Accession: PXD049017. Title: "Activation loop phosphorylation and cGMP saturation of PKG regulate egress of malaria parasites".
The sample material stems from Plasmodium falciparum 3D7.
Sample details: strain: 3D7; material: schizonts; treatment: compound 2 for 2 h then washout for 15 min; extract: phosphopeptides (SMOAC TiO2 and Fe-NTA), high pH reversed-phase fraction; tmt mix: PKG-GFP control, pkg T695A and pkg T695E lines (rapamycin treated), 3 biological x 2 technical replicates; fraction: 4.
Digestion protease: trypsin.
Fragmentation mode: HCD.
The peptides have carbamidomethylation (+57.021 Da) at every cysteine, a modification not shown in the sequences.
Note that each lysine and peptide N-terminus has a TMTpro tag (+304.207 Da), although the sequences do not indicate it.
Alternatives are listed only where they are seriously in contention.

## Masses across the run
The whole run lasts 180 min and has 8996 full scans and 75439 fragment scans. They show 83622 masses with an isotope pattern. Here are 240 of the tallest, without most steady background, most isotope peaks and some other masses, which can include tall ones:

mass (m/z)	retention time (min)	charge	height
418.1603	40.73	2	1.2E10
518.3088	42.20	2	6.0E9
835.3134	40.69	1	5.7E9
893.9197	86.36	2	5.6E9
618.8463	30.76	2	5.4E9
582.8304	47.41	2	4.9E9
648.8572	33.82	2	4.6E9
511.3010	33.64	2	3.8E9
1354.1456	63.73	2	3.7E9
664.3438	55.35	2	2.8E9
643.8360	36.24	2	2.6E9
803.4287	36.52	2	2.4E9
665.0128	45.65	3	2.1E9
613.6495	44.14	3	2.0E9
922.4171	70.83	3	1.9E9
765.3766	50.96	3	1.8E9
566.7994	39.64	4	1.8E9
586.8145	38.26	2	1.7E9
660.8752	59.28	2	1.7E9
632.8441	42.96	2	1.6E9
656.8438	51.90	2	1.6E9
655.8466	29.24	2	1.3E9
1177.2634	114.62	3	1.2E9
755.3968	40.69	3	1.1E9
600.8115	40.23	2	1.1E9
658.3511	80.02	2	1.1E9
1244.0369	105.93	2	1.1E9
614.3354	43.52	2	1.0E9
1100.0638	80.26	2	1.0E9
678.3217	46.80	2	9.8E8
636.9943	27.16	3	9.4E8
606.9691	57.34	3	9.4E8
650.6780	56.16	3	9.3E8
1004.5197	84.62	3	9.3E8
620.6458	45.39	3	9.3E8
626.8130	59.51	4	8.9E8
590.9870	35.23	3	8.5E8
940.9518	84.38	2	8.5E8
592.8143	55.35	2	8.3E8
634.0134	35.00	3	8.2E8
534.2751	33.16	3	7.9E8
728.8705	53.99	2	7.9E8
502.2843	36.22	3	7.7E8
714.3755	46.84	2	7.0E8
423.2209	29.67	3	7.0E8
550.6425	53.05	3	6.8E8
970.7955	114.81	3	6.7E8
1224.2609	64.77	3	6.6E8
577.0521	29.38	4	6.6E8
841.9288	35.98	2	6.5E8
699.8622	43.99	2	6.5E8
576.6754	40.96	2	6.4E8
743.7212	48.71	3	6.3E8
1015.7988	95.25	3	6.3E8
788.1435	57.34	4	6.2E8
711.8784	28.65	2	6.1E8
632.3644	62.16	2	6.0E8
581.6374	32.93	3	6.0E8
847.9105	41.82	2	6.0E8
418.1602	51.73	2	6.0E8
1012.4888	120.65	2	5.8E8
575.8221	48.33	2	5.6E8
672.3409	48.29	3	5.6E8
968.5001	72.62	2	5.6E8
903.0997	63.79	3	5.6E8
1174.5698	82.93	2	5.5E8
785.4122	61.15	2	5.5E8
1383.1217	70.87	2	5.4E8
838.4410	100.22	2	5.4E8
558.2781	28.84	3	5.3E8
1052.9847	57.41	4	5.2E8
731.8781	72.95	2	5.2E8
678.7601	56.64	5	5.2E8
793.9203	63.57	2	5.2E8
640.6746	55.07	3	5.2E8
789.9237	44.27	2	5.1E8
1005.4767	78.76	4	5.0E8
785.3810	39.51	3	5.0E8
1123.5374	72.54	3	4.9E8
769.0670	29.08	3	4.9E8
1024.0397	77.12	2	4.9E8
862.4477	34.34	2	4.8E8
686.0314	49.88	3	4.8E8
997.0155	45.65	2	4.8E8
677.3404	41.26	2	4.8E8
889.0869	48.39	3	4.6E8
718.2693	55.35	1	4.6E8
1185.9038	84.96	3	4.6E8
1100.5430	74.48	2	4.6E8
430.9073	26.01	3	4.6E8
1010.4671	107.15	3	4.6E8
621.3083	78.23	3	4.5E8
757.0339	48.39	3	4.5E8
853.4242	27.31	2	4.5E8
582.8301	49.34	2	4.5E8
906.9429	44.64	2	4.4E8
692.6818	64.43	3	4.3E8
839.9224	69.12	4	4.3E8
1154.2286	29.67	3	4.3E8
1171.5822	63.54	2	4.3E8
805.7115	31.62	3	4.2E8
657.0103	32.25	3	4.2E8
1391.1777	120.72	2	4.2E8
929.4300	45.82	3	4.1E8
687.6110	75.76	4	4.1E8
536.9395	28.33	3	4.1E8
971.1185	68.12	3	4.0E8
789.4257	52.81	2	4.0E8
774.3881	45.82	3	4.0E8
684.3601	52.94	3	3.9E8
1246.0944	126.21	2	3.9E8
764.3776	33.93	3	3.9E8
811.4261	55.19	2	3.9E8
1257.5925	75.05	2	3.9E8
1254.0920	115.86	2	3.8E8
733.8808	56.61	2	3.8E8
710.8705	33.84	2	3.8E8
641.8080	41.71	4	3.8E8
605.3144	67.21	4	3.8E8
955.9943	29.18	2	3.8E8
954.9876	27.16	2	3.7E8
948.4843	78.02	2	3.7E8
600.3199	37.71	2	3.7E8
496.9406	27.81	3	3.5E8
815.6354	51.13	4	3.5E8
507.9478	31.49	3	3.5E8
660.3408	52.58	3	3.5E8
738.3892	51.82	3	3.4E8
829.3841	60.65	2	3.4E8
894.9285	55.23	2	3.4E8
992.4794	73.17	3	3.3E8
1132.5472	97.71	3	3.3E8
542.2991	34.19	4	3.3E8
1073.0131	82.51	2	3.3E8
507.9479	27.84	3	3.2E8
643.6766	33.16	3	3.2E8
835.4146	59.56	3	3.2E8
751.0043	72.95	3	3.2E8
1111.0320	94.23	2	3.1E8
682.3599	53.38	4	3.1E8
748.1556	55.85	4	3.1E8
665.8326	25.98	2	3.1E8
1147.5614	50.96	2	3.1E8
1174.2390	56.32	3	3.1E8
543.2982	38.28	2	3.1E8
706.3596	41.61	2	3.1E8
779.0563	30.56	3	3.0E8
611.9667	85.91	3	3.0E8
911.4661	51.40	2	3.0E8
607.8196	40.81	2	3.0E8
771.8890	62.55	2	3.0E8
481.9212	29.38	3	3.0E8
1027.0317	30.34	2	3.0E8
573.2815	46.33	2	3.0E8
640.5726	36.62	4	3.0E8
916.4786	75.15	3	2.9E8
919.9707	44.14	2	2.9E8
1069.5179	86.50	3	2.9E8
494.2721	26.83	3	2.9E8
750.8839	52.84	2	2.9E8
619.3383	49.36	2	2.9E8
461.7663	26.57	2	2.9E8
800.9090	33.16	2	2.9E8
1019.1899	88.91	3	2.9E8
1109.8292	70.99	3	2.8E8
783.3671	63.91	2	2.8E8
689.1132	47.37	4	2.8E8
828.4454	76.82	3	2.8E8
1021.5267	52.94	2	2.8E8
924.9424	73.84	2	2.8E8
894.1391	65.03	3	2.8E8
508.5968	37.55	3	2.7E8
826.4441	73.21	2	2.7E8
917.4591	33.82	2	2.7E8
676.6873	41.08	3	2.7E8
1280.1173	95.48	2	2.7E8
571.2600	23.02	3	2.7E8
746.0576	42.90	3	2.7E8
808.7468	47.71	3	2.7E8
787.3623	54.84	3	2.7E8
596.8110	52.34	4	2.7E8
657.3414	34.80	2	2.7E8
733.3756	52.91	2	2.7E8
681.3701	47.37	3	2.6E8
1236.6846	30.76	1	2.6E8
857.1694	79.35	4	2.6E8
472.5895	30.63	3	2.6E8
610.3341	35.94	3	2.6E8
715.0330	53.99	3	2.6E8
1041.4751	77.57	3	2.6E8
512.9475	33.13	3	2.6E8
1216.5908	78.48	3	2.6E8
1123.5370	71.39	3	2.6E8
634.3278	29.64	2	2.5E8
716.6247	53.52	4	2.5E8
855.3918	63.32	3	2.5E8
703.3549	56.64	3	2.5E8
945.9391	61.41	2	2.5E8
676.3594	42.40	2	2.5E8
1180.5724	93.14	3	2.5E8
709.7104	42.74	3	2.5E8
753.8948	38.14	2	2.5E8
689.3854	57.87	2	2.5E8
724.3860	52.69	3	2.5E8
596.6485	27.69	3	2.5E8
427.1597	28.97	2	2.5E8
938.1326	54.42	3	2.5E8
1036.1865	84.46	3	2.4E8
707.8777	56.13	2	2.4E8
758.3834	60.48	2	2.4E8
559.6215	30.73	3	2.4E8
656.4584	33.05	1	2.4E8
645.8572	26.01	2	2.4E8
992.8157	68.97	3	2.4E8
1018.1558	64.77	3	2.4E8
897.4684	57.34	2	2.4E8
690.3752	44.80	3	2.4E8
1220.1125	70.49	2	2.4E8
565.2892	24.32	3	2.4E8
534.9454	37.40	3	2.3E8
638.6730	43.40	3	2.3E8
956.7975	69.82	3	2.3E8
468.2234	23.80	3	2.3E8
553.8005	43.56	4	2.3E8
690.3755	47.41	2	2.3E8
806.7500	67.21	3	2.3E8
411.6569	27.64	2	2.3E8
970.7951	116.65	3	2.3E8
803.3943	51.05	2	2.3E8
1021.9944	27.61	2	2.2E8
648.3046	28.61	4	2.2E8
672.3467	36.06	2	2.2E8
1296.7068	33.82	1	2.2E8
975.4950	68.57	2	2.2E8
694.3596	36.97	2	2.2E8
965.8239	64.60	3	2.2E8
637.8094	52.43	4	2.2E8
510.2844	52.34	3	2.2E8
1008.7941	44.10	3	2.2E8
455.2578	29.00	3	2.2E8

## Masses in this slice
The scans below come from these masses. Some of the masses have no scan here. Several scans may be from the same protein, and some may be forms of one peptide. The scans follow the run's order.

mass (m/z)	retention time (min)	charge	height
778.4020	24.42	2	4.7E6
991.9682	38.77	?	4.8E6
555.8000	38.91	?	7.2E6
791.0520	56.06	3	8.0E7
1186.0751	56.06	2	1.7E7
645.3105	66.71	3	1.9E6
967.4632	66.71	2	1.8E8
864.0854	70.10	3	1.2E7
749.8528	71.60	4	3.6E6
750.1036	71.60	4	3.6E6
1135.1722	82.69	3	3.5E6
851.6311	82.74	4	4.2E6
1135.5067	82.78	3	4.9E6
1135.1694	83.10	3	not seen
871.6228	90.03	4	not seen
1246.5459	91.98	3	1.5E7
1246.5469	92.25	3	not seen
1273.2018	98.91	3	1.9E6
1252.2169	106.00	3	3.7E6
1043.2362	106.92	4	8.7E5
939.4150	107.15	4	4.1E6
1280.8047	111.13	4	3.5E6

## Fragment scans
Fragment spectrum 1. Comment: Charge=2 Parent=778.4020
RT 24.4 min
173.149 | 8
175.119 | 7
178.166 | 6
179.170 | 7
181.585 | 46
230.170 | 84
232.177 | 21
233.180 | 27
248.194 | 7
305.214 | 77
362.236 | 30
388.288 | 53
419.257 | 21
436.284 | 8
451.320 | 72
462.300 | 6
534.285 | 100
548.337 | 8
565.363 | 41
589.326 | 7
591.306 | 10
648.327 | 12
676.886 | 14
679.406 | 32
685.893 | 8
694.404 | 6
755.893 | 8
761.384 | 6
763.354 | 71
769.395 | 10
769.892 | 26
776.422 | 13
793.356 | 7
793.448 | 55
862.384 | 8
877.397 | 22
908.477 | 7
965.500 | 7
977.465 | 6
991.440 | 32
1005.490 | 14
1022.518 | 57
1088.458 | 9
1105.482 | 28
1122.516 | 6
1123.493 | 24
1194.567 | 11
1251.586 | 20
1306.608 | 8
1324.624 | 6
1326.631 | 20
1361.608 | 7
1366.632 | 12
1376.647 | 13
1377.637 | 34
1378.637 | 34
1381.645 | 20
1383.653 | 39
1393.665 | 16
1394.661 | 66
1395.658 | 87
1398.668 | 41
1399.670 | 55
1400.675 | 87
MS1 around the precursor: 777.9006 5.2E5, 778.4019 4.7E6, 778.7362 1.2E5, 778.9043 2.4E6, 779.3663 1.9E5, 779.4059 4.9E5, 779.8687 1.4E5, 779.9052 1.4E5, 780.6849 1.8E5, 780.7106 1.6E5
Putative peptide: GGDGGDNNNK
Reliability: 99%
Lower-ranked matches: none
Annotation: 451.32 y1, 565.36 y2, 679.41 y3, 793.45 y4, 908.48 y5, 965.50 y6, 1022.52 y7, 1194.57 y9, 362.24 b1, 419.26 b2, 534.29 b3, 591.31 b4, 648.33 b5, 763.35 b6, 877.40 b7, 991.44 b8, 1105.48 b9, 548.34 y2-17, 776.42 y4-17, 1005.49 y7-17, 1088.46 b9-17, 769.40 precursor-18^2, 769.89 precursor-17^2, 305.21 intact tag

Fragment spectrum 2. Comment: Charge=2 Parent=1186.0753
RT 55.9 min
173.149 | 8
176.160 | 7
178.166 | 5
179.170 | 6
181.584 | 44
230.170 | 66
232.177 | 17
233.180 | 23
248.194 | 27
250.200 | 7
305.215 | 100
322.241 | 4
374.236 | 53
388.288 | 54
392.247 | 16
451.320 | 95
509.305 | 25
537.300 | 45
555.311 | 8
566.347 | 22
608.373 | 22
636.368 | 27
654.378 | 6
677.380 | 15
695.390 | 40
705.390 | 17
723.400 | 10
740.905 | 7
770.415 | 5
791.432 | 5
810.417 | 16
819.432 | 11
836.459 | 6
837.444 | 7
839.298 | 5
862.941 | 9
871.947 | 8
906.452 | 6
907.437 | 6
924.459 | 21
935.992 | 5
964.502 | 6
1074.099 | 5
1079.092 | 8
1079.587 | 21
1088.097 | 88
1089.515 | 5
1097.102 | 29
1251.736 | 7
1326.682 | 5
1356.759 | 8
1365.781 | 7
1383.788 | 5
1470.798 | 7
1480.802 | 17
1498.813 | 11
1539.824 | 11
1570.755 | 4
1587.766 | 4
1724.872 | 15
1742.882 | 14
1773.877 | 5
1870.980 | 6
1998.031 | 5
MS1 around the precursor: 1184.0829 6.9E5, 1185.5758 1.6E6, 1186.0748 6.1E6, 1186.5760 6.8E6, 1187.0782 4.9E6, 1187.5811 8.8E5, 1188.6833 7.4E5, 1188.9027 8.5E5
Putative peptide: S(ph)YVS(ph)NKNDEDK
Reliability: 99%
Lower-ranked matches: none
Annotation: 451.32 y1, 566.35 y2, 695.39 y3, 810.42 y4, 924.46 y5, 1356.76 y6, 1470.80 y7, 677.38 y3-18, 906.45 y5-18, 907.44 y5-17, 1539.82 y8-98, 770.42 y8-98^2, 537.30 b2-98, 636.37 b3-98, 305.22 intact tag

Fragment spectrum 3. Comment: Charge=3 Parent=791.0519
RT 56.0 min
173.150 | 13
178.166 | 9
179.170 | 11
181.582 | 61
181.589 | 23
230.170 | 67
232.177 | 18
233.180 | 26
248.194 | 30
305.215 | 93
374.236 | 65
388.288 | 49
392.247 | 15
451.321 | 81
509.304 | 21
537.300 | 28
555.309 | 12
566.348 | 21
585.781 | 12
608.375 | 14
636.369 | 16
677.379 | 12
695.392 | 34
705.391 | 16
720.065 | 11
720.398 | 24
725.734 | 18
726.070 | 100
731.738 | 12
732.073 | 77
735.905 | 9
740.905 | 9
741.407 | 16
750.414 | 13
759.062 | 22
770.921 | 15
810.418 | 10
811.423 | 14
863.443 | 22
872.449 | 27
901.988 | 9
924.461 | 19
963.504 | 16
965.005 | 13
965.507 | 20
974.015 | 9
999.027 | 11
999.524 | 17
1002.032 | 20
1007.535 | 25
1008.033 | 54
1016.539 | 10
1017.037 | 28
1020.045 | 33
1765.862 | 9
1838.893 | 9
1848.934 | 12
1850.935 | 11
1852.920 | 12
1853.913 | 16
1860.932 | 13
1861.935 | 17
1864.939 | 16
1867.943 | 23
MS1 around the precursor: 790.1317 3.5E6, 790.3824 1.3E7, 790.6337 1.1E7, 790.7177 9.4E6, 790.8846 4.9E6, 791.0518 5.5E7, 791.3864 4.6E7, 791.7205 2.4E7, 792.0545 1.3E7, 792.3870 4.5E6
Same neutral mass as scan 2, in a different charge state and at about the same time. Shared peaks include scan 2's y1, y2, y3, y4 and y5.
Putative peptide: S(ph)YVS(ph)NKNDEDK
Reliability: 90%
Lower-ranked matches: none
Annotation: 451.32 y1, 566.35 y2, 695.39 y3, 810.42 y4, 924.46 y5, 735.91 y7^2, 677.38 y3-18, 537.30 b2-98, 636.37 b3-98, 305.22 intact tag

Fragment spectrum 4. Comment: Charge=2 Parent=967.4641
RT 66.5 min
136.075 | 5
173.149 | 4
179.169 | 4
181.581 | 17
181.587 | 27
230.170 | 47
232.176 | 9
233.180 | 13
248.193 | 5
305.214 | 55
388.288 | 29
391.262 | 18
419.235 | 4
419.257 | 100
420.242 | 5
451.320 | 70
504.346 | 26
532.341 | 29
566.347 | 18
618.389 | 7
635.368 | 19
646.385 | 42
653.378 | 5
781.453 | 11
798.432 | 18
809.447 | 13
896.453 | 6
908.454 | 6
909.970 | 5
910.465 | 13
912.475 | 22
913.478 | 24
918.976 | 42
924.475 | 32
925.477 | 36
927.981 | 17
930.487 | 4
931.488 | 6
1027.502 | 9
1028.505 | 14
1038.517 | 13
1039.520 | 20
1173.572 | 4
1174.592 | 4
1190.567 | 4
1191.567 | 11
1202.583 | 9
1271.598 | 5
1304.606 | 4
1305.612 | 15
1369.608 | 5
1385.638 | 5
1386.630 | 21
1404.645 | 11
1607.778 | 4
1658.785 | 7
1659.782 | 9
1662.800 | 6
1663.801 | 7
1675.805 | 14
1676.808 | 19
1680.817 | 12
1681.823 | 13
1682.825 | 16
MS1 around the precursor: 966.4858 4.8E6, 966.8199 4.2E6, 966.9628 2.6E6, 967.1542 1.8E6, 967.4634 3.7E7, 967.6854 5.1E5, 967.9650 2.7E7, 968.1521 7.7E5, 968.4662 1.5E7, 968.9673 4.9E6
Putative peptide: NINYDNYS(ph)DK
Reliability: 99%
Lower-ranked matches: none
Annotation: 451.32 y1, 566.35 y2, 419.26 b1, 532.34 b2, 646.39 b3, 809.45 b4, 924.48 b5, 1038.52 b6, 635.37 y3-98, 798.43 y4-98, 912.48 y5-98, 1027.50 y6-98, 1190.57 y7-98, 1304.61 y8-98, 1385.64 b9-98, 391.26 a1, 504.35 a2, 618.39 a3, 781.45 a4, 136.08 imm(Y), 305.21 intact tag, 913.48 y5-98 13C, 925.48 b5 13C

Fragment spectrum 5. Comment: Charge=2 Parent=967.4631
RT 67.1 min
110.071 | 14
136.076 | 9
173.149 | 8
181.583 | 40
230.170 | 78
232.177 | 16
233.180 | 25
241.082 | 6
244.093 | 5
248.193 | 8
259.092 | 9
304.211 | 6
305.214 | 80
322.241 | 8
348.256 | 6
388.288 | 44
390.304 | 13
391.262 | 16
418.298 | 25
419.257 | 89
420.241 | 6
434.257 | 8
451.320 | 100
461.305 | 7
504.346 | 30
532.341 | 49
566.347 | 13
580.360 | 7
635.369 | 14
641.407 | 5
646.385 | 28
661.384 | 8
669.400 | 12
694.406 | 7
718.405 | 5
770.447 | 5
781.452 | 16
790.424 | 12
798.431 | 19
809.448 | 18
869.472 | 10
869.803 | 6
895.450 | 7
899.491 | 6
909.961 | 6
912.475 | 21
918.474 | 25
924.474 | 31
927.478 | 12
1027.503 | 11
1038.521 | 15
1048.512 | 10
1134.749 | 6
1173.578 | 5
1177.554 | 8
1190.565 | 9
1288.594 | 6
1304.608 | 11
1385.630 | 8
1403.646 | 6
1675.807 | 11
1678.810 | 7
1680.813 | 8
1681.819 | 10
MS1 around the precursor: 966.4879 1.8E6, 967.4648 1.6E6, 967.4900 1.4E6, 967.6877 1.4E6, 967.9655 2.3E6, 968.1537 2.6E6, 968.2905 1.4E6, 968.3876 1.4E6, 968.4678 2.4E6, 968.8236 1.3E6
The same precursor as scan 4. The peaks in common include that scan's b1, b2, b3, b4, b5, b6, y1 and y2.
Putative peptide: NINYDNYS(ph)DK
Reliability: 99%
Lower-ranked matches: none
Annotation: 451.32 y1, 566.35 y2, 419.26 b1, 532.34 b2, 646.39 b3, 809.45 b4, 924.47 b5, 1038.52 b6, 635.37 y3-98, 798.43 y4-98, 912.48 y5-98, 1027.50 y6-98, 1190.57 y7-98, 1304.61 y8-98, 1385.63 b9-98, 391.26 a1, 504.35 a2, 781.45 a4, 918.47 precursor-98^2, 136.08 imm(Y), 305.21 intact tag

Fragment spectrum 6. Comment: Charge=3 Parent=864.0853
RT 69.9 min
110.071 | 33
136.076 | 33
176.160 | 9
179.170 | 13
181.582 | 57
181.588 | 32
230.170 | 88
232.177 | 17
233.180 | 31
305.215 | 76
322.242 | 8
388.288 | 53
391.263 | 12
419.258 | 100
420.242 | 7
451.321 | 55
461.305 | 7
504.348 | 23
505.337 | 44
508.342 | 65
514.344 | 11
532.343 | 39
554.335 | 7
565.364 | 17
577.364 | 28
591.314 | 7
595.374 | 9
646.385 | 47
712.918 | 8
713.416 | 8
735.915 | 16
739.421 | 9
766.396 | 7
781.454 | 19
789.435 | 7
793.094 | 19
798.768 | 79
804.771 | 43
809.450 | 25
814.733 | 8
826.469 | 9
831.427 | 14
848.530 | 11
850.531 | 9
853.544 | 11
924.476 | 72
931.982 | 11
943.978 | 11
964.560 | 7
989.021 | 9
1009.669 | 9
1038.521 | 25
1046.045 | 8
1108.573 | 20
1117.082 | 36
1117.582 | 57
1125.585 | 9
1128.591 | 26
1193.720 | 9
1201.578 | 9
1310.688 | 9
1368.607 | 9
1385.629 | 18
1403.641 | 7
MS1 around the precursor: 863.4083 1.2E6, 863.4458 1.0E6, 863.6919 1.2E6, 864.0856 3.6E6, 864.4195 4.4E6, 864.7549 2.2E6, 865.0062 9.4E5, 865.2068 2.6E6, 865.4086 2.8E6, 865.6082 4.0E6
Relative to scan 4, this peptide measures about 656.32 Da heavier. The peaks in common include scan 4's b1, b2, b3, b4, b5, b6 and y1.
Putative peptide: NINYDNYS(ph)DKS(ph)GK
Reliability: 95%
Lower-ranked matches: NINYDNY(ph)SDKS(ph)GK (5%)
Localization is not certain.
Annotation for the leading candidate: 451.32 y1, 508.34 y2, 419.26 b1, 532.34 b2, 646.39 b3, 809.45 b4, 924.48 b5, 1038.52 b6, 1201.58 b7, 577.36 y3-98, 1009.67 y4-98, 505.34 y4-98^2, 1385.63 b9-98, 391.26 a1, 504.35 a2, 781.45 a4, 831.43 precursor-98^3, 136.08 imm(Y), 305.22 intact tag

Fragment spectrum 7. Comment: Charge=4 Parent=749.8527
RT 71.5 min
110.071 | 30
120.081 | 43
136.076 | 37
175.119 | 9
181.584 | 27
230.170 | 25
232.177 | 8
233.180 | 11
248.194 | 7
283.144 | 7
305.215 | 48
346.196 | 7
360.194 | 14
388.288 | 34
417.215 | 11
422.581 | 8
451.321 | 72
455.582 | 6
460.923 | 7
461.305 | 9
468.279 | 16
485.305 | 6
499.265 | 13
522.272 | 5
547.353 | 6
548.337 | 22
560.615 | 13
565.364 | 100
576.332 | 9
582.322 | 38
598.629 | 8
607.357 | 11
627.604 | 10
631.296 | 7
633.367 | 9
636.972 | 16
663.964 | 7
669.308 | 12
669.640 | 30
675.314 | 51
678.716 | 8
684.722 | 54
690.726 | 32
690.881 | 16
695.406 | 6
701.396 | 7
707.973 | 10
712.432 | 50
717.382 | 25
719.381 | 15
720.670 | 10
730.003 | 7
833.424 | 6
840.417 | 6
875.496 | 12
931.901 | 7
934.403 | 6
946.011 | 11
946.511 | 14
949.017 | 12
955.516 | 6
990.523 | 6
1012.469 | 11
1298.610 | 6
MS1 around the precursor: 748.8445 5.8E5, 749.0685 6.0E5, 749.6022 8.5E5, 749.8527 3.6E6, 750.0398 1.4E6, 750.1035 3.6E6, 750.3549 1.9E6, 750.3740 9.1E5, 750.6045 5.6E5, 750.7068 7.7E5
Putative peptide: YNHNKDDS(ph)DNDDYFNK
Reliability: 99%
Lower-ranked matches: none
Annotation: 451.32 y1, 565.36 y2, 712.43 y3, 875.50 y4, 990.52 y5, 468.28 b1, 582.32 b2, 719.38 b3, 360.19 b3^2, 833.42 b4, 417.22 b4^2, 633.37 b5^2, 422.58 b5^3, 690.88 b6^2, 460.92 b6^3, 499.27 b7^3, 707.97 b12^3, 547.35 y2-18, 548.34 y2-17, 695.41 y3-17, 840.42 b9-98^2, 1012.47 b12-98^2, 110.07 imm(H), 120.08 imm(F), 136.08 imm(Y), 305.22 intact tag

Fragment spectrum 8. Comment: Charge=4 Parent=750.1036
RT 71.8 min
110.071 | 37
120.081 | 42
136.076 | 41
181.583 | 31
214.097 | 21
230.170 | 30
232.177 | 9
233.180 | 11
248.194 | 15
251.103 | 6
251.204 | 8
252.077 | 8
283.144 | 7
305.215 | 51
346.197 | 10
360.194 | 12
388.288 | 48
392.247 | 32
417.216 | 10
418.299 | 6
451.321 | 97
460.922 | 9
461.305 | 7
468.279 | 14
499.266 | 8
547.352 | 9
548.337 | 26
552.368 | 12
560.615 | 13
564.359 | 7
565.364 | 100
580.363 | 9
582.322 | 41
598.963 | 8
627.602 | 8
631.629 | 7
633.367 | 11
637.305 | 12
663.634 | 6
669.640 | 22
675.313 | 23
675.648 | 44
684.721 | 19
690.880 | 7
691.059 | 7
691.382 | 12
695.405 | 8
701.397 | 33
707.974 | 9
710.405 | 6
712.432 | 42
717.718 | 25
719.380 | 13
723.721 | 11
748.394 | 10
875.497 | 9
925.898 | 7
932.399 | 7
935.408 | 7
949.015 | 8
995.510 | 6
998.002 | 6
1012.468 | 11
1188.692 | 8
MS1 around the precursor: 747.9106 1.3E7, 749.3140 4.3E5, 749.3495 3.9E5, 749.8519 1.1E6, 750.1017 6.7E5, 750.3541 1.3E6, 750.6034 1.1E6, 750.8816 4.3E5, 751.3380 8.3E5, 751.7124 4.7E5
Putative peptide: YNHNKDDS(ph)DNDDYFNK at M+1
Reliability: 98%
Lower-ranked matches: none
Annotation: 451.32 y1, 565.36 y2, 712.43 y3, 875.50 y4, 468.28 b1, 582.32 b2, 719.38 b3, 360.19 b3^2, 417.22 b4^2, 633.37 b5^2, 690.88 b6^2, 460.92 b6^3, 748.39 b7^2, 499.27 b7^3, 707.97 b12^3, 547.35 y2-18, 548.34 y2-17, 695.41 y3-17, 1012.47 b12-98^2, 691.38 a3, 110.07 imm(H), 120.08 imm(F), 136.08 imm(Y), 305.22 intact tag

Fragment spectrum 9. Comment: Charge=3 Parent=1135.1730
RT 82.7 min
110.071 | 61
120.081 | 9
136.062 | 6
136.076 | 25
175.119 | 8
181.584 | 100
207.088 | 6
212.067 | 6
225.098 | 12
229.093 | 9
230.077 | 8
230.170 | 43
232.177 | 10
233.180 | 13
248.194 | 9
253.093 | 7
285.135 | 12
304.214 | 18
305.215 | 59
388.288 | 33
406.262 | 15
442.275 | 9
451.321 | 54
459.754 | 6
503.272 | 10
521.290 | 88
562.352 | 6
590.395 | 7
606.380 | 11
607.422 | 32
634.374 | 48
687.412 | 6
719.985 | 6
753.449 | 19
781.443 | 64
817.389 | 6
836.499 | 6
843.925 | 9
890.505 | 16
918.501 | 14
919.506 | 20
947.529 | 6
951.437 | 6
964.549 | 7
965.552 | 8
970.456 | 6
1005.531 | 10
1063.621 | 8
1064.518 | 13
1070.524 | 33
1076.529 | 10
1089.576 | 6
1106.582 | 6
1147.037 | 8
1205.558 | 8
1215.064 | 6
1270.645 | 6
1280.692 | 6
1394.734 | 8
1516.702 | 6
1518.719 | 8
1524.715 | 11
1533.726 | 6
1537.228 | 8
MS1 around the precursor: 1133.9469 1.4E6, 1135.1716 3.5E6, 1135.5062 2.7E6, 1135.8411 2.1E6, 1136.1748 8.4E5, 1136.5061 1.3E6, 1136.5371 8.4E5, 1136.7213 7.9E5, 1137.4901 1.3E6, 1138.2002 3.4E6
Putative peptide: TDLFHSTYS(ph)S(ph)DEYNSEVQNDRK
Reliability: 20%
Lower-ranked matches: TDLFHSTYSS(ph)DEY(ph)NSEVQNDRK (15%); TDLFHSTYS(ph)SDEY(ph)NSEVQNDRK (15%); TDLFHSTYSS(ph)DEYNS(ph)EVQNDRK (10%); another sequence or form (40%)
Localization is not certain.
Annotation for the leading candidate: 451.32 y1, 607.42 y2, 304.21 y2^2, 836.50 y4, 964.55 y5, 1063.62 y6, 406.26 b1, 521.29 b2, 634.37 b3, 781.44 b4, 918.50 b5, 459.75 b5^2, 1005.53 b6, 503.27 b6^2, 1106.58 b7, 590.40 y2-17, 947.53 y5-17, 606.38 a3, 753.45 a4, 890.51 a5, 207.09 internal-HS-18, 225.10 internal-HS, 230.08 internal-ND, 285.14 internal-FH, 110.07 imm(H), 120.08 imm(F), 136.08 imm(Y), 305.22 intact tag, 965.55 y5 13C

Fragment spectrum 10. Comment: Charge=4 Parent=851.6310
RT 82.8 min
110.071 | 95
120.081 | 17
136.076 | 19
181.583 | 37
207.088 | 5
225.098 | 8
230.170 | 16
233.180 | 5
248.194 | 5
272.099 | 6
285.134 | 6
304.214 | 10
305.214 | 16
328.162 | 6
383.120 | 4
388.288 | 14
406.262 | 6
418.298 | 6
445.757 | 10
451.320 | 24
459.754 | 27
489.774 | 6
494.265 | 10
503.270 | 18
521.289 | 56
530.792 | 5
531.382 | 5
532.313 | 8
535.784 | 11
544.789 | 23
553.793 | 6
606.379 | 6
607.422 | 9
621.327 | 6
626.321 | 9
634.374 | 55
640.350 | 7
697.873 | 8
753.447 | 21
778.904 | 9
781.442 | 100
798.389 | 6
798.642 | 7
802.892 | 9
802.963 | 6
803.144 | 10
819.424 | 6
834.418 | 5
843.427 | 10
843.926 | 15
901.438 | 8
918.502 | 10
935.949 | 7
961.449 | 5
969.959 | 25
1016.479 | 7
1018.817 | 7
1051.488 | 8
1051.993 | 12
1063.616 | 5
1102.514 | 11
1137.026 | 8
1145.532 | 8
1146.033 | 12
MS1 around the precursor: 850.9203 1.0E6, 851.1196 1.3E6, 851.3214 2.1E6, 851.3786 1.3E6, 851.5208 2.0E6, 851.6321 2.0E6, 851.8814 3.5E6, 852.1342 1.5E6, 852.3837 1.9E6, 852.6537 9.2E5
Putative peptide: TDLFHS(ph)TYSS(ph)DEYNSEVQNDRK
Reliability: 40%
Lower-ranked matches: TDLFHS(ph)TYS(ph)SDEYNSEVQNDRK (35%); TDLFHST(ph)YSS(ph)DEYNSEVQNDRK (10%); TDLFHST(ph)YS(ph)SDEYNSEVQNDRK (10%)
Localization is not certain.
Annotation for the leading candidate: 451.32 y1, 607.42 y2, 304.21 y2^2, 1063.62 y6, 532.31 y6^2, 640.35 y8^2, 778.90 y10^2, 843.43 y11^2, 406.26 b1, 521.29 b2, 634.37 b3, 781.44 b4, 918.50 b5, 459.75 b5^2, 834.42 y11-18^2, 494.27 b6-98^2, 544.79 b7-98^2, 626.32 b8-98^2, 606.38 a3, 753.45 a4, 285.13 internal-FH, 110.07 imm(H), 120.08 imm(F), 136.08 imm(Y), 305.21 intact tag, 843.93 y11^2 13C

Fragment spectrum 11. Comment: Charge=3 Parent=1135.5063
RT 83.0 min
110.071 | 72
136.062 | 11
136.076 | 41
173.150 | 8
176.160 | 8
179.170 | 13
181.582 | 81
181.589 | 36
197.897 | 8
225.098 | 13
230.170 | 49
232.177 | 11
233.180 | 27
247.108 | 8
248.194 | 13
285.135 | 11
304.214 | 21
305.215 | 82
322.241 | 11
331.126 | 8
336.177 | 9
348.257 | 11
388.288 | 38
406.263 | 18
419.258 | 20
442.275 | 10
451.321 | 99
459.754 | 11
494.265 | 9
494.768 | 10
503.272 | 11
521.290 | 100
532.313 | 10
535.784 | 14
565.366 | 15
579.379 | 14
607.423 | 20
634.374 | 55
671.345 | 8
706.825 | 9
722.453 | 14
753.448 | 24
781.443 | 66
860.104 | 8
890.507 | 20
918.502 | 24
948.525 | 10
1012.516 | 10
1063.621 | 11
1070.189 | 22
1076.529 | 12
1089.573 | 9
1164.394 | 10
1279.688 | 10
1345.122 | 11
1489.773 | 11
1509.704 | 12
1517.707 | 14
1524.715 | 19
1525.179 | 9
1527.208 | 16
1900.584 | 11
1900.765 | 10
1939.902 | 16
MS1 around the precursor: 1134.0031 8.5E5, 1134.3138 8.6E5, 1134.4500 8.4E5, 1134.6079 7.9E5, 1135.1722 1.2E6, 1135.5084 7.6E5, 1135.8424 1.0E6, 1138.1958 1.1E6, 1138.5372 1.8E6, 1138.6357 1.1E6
Putative peptide: TDLFHS(ph)TYS(ph)SDEYNSEVQNDRK at M+1
Reliability: 25%
Lower-ranked matches: TDLFHS(ph)TYSS(ph)DEYNSEVQNDRK at M+1 (25%); TDLFHS(ph)T(ph)YSSDEYNSEVQNDRK at M+1 (15%); TDLFHS(ph)TYSSDEY(ph)NSEVQNDRK at M+1 (10%); another sequence or form (25%)
Localization is not certain.
Annotation for the leading candidate: 451.32 y1, 607.42 y2, 304.21 y2^2, 722.45 y3, 1063.62 y6, 532.31 y6^2, 1279.69 y8, 406.26 b1, 521.29 b2, 634.37 b3, 781.44 b4, 918.50 b5, 459.75 b5^2, 494.27 b6-98^2, 753.45 a4, 890.51 a5, 285.14 internal-FH, 331.13 internal-NSE, 110.07 imm(H), 136.08 imm(Y), 305.22 intact tag, 494.77 b6-98^2 13C

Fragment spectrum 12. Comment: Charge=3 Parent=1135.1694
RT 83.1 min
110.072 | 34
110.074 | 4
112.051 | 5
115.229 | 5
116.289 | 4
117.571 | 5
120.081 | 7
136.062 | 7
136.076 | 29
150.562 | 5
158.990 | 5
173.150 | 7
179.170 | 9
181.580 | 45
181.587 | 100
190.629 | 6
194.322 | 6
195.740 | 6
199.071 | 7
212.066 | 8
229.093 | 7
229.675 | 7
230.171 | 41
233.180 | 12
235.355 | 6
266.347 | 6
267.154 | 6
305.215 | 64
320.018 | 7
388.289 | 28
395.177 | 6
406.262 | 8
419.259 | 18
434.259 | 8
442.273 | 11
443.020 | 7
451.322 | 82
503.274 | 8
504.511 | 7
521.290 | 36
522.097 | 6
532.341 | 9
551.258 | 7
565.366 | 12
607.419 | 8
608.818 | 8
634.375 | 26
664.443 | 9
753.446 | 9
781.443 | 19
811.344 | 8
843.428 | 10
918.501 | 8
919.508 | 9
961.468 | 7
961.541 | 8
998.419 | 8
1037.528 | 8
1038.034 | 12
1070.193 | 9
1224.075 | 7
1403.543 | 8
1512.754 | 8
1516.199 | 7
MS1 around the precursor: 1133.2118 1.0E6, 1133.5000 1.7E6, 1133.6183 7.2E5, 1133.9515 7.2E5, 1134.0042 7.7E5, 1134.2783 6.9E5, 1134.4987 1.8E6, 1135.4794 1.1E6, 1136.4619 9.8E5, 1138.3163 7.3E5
Putative peptide: TDLFHS(ph)TYS(ph)SDEYNSEVQNDRK
Reliability: 20%
Lower-ranked matches: TDLFHS(ph)TYSS(ph)DEYNSEVQNDRK (15%); TDLFHS(ph)T(ph)YSSDEYNSEVQNDRK (10%); TDLFHS(ph)TY(ph)SSDEYNSEVQNDRK (10%); another sequence or form (45%)
Localization is not certain.
Annotation for the leading candidate: 451.32 y1, 607.42 y2, 843.43 y11^2, 406.26 b1, 521.29 b2, 634.38 b3, 781.44 b4, 918.50 b5, 503.27 b2-18, 753.45 a4, 110.07 imm(H), 120.08 imm(F), 136.08 imm(Y), 305.22 intact tag, 919.51 b5 13C

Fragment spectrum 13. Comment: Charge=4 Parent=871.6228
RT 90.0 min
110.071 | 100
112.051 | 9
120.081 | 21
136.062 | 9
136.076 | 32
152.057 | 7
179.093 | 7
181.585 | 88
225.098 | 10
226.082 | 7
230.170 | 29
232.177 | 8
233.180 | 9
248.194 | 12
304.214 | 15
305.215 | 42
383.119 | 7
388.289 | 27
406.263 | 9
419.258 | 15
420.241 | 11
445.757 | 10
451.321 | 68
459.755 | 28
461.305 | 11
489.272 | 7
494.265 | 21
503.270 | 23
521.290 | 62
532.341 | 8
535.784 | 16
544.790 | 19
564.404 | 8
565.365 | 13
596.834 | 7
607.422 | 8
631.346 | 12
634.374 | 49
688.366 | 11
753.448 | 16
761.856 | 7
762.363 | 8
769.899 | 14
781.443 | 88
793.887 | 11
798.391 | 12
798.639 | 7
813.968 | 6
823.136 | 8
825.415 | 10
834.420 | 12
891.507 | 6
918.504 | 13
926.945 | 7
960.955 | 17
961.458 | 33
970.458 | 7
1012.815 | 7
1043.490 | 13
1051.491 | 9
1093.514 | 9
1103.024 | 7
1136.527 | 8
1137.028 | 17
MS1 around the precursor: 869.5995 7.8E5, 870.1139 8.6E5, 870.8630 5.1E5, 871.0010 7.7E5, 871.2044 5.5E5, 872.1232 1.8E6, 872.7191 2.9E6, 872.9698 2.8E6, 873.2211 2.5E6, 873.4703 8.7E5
Putative peptide: TDLFHS(ph)TYSS(ph)DEYNS(ph)EVQNDRK
Reliability: 35%
Lower-ranked matches: TDLFHS(ph)TYS(ph)SDEYNS(ph)EVQNDRK (30%); TDLFHS(ph)TY(ph)SSDEYNS(ph)EVQNDRK (10%); TDLFHST(ph)YSS(ph)DEYNS(ph)EVQNDRK (5%); another sequence or form (20%)
Localization is not certain.
Annotation for the leading candidate: 451.32 y1, 607.42 y2, 304.21 y2^2, 596.83 y7^2, 406.26 b1, 521.29 b2, 634.37 b3, 781.44 b4, 918.50 b5, 459.76 b5^2, 631.35 y8-98^2, 688.37 y9-98^2, 769.90 y10-98^2, 834.42 y11-98^2, 494.27 b6-98^2, 544.79 b7-98^2, 753.45 a4, 110.07 imm(H), 120.08 imm(F), 136.08 imm(Y), 305.22 intact tag

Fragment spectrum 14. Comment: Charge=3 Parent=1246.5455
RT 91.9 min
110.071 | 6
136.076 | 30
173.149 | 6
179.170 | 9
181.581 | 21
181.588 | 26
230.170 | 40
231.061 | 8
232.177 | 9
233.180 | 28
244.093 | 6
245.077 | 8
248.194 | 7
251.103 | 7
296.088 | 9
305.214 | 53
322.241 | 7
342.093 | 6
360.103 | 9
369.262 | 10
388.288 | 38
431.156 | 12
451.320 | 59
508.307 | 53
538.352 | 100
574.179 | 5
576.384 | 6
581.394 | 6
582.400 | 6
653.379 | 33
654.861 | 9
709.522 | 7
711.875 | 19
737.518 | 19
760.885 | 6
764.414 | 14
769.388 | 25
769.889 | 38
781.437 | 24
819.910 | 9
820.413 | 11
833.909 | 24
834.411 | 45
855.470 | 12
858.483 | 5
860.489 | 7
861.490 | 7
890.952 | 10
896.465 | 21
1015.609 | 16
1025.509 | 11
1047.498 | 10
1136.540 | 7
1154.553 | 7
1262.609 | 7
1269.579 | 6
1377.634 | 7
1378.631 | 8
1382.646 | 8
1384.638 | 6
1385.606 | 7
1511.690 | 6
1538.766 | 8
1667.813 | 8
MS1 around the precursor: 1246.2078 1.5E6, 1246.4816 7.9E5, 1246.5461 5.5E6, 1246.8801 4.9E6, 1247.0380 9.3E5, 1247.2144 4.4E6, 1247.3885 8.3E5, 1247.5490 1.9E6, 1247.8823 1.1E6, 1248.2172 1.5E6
Putative peptide: KYDYEDDEIES(ph)DYDDEEDQDSK
Reliability: 65%
Lower-ranked matches: KYDYEDDEIESDY(ph)DDEEDQDSK (30%)
Localization is not certain.
Annotation for the leading candidate: 451.32 y1, 538.35 y2, 653.38 y3, 781.44 y4, 896.47 y5, 1025.51 y6, 1154.55 y7, 1269.58 y8, 737.52 b1, 369.26 b1^2, 1015.61 b3, 508.31 b3^2, 711.88 b6^2, 769.39 b7^2, 833.91 b8^2, 764.41 y4-17, 1136.54 y7-18, 709.52 a1, 231.06 internal-DD, 244.09 internal-DQ, 245.08 internal-ED, 342.09 internal-EDD-18, 360.10 internal-EDD, 136.08 imm(Y), 305.21 intact tag, 769.89 b7^2 13C, 834.41 b8^2 13C

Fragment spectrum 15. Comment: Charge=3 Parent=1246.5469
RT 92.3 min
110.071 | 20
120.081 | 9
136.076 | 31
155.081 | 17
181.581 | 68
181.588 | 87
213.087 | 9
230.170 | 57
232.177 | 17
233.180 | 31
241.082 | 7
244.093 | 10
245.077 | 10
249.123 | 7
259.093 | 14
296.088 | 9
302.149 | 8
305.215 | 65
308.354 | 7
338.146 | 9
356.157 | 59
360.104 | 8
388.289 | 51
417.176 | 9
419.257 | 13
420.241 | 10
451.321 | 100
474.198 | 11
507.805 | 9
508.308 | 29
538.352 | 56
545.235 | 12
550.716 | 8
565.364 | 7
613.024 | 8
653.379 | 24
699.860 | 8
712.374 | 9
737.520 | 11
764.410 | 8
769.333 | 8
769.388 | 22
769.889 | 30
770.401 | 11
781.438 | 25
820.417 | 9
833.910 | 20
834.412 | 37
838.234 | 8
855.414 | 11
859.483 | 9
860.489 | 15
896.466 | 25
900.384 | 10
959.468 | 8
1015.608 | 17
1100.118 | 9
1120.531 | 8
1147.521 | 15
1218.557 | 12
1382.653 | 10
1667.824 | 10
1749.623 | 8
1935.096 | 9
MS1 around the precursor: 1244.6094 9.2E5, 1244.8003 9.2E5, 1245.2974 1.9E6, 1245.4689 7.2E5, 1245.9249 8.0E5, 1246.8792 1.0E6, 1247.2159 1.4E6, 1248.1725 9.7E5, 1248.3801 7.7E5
Putative peptide: KYDYEDDEIES(ph)DYDDEEDQDSK
Reliability: 55%
Lower-ranked matches: KYDYEDDEIESDY(ph)DDEEDQDSK (35%)
Localization is not certain.
Annotation for the leading candidate: 451.32 y1, 538.35 y2, 653.38 y3, 781.44 y4, 896.47 y5, 737.52 b1, 1015.61 b3, 508.31 b3^2, 769.39 b7^2, 833.91 b8^2, 764.41 y4-17, 360.10 internal-EDD, 136.08 imm(Y), 305.22 intact tag, 769.89 b7^2 13C, 834.41 b8^2 13C

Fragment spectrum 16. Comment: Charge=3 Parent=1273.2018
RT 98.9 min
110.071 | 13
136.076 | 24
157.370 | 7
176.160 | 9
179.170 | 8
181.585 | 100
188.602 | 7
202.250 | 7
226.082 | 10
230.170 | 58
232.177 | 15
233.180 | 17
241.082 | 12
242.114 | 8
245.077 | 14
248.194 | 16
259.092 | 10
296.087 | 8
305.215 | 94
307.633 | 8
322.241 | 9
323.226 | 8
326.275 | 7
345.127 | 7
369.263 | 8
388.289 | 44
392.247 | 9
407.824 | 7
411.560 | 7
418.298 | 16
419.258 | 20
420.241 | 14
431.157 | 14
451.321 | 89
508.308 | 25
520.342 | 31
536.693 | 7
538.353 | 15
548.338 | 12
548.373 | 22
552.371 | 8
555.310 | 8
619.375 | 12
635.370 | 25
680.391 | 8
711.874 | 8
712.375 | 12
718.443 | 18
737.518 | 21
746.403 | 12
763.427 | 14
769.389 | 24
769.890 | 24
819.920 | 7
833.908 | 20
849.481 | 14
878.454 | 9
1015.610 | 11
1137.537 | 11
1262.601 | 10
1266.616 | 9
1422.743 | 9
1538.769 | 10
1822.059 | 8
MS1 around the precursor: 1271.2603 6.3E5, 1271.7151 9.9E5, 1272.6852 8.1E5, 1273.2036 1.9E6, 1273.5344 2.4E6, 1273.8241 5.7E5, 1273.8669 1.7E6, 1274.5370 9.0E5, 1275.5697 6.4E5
Putative peptide: KYDYEDDEIESDY(ph)DDEEDQDS(ph)K
Reliability: 45%
Lower-ranked matches: KYDYEDDEIES(ph)DYDDEEDQDS(ph)K (40%)
Localization is not certain.
Annotation for the leading candidate: 451.32 y1, 737.52 b1, 369.26 b1^2, 1015.61 b3, 508.31 b3^2, 1422.74 b6, 711.87 b6^2, 769.39 b7^2, 833.91 b8^2, 520.34 y2-98, 635.37 y3-98, 763.43 y4-98, 878.45 y5-98, 136.08 imm(Y), 305.22 intact tag, 712.38 b6^2 13C, 769.89 b7^2 13C

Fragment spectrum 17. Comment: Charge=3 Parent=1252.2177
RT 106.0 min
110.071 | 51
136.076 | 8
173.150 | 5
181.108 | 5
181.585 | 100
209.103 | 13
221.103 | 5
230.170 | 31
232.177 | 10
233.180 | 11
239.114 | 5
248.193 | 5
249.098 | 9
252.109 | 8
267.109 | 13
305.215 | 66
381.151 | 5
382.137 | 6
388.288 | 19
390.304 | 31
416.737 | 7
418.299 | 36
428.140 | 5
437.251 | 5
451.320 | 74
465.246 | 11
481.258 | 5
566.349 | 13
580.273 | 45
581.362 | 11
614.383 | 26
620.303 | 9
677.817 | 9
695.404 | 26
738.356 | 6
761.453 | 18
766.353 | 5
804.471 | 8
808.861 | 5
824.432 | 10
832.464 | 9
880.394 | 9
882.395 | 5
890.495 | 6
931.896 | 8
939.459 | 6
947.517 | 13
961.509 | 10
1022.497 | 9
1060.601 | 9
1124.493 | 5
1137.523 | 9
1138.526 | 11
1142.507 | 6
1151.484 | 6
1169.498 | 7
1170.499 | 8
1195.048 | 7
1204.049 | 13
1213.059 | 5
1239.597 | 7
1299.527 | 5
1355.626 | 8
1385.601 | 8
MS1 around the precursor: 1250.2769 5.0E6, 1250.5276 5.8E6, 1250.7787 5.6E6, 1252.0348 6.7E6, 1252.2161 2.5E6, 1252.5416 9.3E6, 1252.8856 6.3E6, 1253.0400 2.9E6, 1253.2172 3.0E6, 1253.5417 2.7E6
Putative peptide: IYNHEYDDFDEDEHAS(ph)TNDLGEFYK
Reliability: 70%
Lower-ranked matches: IYNHEYDDFDEDEHAST(ph)NDLGEFYK (30%)
Localization is not certain.
Annotation for the leading candidate: 451.32 y1, 614.38 y2, 761.45 y3, 890.50 y4, 947.52 y5, 1060.60 y6, 418.30 b1, 581.36 b2, 695.40 b3, 832.46 b4, 416.74 b4^2, 961.51 b5, 481.26 b5^2, 1239.60 b7, 620.30 b7^2, 677.82 b8^2, 808.86 b10^2, 390.30 a1, 804.47 a4, 381.15 internal-NHE, 382.14 internal-DEH, 110.07 imm(H), 136.08 imm(Y), 305.22 intact tag

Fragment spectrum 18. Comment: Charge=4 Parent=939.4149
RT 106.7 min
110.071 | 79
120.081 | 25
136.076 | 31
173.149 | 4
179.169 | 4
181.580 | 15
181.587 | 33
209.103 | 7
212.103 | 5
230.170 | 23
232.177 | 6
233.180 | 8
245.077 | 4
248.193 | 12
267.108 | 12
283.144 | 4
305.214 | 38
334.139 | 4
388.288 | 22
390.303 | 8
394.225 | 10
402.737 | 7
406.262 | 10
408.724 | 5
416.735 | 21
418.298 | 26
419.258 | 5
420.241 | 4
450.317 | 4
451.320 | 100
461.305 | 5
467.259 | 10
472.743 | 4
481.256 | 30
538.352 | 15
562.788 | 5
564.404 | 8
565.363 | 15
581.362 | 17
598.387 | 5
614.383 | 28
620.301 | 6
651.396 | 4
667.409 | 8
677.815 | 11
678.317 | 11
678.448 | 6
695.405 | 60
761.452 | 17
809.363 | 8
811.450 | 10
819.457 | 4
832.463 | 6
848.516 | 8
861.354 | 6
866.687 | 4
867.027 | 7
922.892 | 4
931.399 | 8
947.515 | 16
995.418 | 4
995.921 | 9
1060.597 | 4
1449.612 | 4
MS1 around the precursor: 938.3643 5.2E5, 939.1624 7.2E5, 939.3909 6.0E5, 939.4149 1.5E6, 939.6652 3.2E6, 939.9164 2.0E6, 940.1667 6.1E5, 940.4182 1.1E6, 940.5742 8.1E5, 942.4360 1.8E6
Putative peptide: IYNHEYDDFDEDEHAS(ph)TNDLGEFYK
Reliability: 70%
Lower-ranked matches: IYNHEYDDFDEDEHAST(ph)NDLGEFYK (30%)
Localization is not certain.
Annotation for the leading candidate: 451.32 y1, 614.38 y2, 761.45 y3, 947.52 y5, 1060.60 y6, 418.30 b1, 581.36 b2, 695.41 b3, 832.46 b4, 416.74 b4^2, 481.26 b5^2, 562.79 b6^2, 620.30 b7^2, 677.82 b8^2, 995.42 b13^2, 472.74 b5-17^2, 390.30 a1, 667.41 a3, 209.10 internal-HA, 245.08 internal-DE, 267.11 internal-HE, 334.14 internal-GEF, 110.07 imm(H), 120.08 imm(F), 136.08 imm(Y), 305.21 intact tag, 678.32 b8^2 13C, 995.92 b13^2 13C

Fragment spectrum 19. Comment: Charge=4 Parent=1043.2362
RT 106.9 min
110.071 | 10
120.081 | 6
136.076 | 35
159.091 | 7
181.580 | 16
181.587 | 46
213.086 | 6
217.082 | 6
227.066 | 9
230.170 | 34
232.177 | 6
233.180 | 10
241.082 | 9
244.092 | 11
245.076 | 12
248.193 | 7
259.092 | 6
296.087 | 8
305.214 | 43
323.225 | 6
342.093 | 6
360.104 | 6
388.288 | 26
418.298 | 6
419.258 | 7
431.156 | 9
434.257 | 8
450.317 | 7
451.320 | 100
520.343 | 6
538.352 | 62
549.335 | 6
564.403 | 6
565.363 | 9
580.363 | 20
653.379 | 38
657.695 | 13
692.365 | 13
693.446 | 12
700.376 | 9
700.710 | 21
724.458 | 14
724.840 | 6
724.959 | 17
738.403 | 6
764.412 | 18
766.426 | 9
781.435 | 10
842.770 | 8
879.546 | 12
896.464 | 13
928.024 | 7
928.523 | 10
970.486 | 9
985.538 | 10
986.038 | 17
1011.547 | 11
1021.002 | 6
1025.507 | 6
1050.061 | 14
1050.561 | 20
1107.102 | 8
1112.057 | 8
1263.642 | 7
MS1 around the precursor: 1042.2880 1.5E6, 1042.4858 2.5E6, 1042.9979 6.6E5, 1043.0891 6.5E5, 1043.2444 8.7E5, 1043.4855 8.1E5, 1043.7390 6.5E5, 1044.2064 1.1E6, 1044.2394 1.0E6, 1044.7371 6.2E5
Putative peptide: KKYDYEDDEIES(ph)DYDDEEDQDSK
Reliability: 75%
Lower-ranked matches: KKYDYEDDEIESDY(ph)DDEEDQDSK (15%)
Localization is not certain.
Annotation for the leading candidate: 451.32 y1, 538.35 y2, 653.38 y3, 781.44 y4, 896.46 y5, 1025.51 y6, 724.46 b4^2, 928.02 b7^2, 985.54 b8^2, 1050.06 b9^2, 700.38 b9^3, 520.34 y2-18, 764.41 y4-17, 342.09 internal-EDD-18, 360.10 internal-EDD, 136.08 imm(Y), 305.21 intact tag, 700.71 b9^3 13C, 724.96 b4^2 13C, 928.52 b7^2 13C, 986.04 b8^2 13C, 1050.56 b9^2 13C

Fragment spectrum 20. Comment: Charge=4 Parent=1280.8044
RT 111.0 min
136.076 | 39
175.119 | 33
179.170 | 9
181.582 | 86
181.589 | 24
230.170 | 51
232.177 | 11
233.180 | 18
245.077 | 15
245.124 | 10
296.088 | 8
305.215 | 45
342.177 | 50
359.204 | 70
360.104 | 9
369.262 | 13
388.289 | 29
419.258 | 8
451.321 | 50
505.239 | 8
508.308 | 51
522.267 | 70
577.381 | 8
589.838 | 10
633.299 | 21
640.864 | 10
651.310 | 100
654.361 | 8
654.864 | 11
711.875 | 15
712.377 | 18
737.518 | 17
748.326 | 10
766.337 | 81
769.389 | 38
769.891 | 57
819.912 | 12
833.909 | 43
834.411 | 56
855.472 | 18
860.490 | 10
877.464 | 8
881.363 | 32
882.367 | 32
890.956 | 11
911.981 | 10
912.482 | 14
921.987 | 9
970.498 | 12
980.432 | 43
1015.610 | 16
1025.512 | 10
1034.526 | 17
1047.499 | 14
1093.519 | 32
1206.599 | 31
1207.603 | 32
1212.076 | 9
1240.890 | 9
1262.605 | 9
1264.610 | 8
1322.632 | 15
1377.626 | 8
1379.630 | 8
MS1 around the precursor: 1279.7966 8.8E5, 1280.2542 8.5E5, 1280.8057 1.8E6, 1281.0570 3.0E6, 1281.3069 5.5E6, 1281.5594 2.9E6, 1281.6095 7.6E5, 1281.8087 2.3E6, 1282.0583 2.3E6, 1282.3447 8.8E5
Putative peptide: KYDYEDDEIES(ph)DYDDEEDQDS(ph)KDIIVDDEYPSR
Reliability: 70%
Lower-ranked matches: KYDYEDDEIESDY(ph)DDEEDQDS(ph)KDIIVDDEYPSR (20%); KYDYEDDEIES(ph)DY(ph)DDEEDQDSKDIIVDDEYPSR (10%)
Localization is not certain.
Annotation for the leading candidate: 175.12 y1, 359.20 y3, 522.27 y4, 651.31 y5, 766.34 y6, 881.36 y7, 980.43 y8, 1093.52 y9, 1206.60 y10, 877.46 y12^2, 737.52 b1, 369.26 b1^2, 1015.61 b3, 508.31 b3^2, 589.84 b4^2, 654.36 b5^2, 711.88 b6^2, 769.39 b7^2, 833.91 b8^2, 245.12 y2-17, 342.18 y3-17, 505.24 y4-17, 633.30 y5-18, 748.33 y6-18, 911.98 y13-98^2, 245.08 internal-ED, 360.10 internal-EDD, 136.08 imm(Y), 305.22 intact tag, 654.86 b5^2 13C, 712.38 b6^2 13C, 769.89 b7^2 13C, 834.41 b8^2 13C, 882.37 y7 13C, 912.48 y13-98^2 13C, 1207.60 y10 13C

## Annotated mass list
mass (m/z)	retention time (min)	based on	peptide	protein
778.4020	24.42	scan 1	GGDGGDNNNK	Transcription elongation factor SPT6, putative (Q8IM32)
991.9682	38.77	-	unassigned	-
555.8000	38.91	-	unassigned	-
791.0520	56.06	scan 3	S(ph)YVS(ph)NKNDEDK	Transcription elongation factor SPT6, putative (Q8IM32)
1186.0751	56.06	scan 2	S(ph)YVS(ph)NKNDEDK	Transcription elongation factor SPT6, putative (Q8IM32)
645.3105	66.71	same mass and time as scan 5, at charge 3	NINYDNYS(ph)DK	Transcription elongation factor SPT6, putative (Q8IM32)
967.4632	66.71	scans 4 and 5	NINYDNYS(ph)DK	Transcription elongation factor SPT6, putative (Q8IM32)
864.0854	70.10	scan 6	NINYDNYS(ph)DKS(ph)GK (site uncertain)	Transcription elongation factor SPT6, putative (Q8IM32)
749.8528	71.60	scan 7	YNHNKDDS(ph)DNDDYFNK	Transcription elongation factor SPT6, putative (Q8IM32)
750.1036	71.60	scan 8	YNHNKDDS(ph)DNDDYFNK at M+1	Transcription elongation factor SPT6, putative (Q8IM32)
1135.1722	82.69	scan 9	TDLFHSTYS(ph)S(ph)DEYNSEVQNDRK (only a guess)	Transcription elongation factor SPT6, putative (Q8IM32), if the peptide is right
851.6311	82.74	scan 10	TDLFHS(ph)TYSS(ph)DEYNSEVQNDRK (site uncertain)	Transcription elongation factor SPT6, putative (Q8IM32)
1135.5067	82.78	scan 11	TDLFHS(ph)TYS(ph)SDEYNSEVQNDRK at M+1 (only a guess)	Transcription elongation factor SPT6, putative (Q8IM32), if the peptide is right
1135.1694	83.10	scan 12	TDLFHS(ph)TYS(ph)SDEYNSEVQNDRK (only a guess)	Transcription elongation factor SPT6, putative (Q8IM32), if the peptide is right
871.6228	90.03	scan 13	TDLFHS(ph)TYSS(ph)DEYNS(ph)EVQNDRK (only a guess)	Transcription elongation factor SPT6, putative (Q8IM32), if the peptide is right
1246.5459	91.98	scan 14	KYDYEDDEIES(ph)DYDDEEDQDSK (site uncertain)	Transcription elongation factor SPT6, putative (Q8IM32)
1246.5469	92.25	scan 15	KYDYEDDEIES(ph)DYDDEEDQDSK (site uncertain)	Transcription elongation factor SPT6, putative (Q8IM32)
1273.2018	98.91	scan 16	KYDYEDDEIESDY(ph)DDEEDQDS(ph)K (site uncertain)	Transcription elongation factor SPT6, putative (Q8IM32)
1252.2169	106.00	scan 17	IYNHEYDDFDEDEHAS(ph)TNDLGEFYK (site uncertain)	Transcription elongation factor SPT6, putative (Q8IM32)
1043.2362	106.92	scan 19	KKYDYEDDEIES(ph)DYDDEEDQDSK (site uncertain)	Transcription elongation factor SPT6, putative (Q8IM32)
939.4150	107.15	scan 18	IYNHEYDDFDEDEHAS(ph)TNDLGEFYK (site uncertain)	Transcription elongation factor SPT6, putative (Q8IM32)
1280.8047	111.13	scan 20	KYDYEDDEIES(ph)DYDDEEDQDS(ph)KDIIVDDEYPSR (site uncertain)	Transcription elongation factor SPT6, putative (Q8IM32)

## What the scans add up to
- Scans 1, 2, 3, 4, 5, 6, 7, 8, 10, 14, 15, 16, 17, 18, 19 and 20: 10 peptides of Transcription elongation factor SPT6, putative (PF3D7_1406200, Q8IM32). These scans cover residues 512-545, 649-673, 1146-1161, 1762-1783, 1807-1830 and 2291-2300 of its 2820 residues. Scans 9, 11, 12 and 13 may belong here too.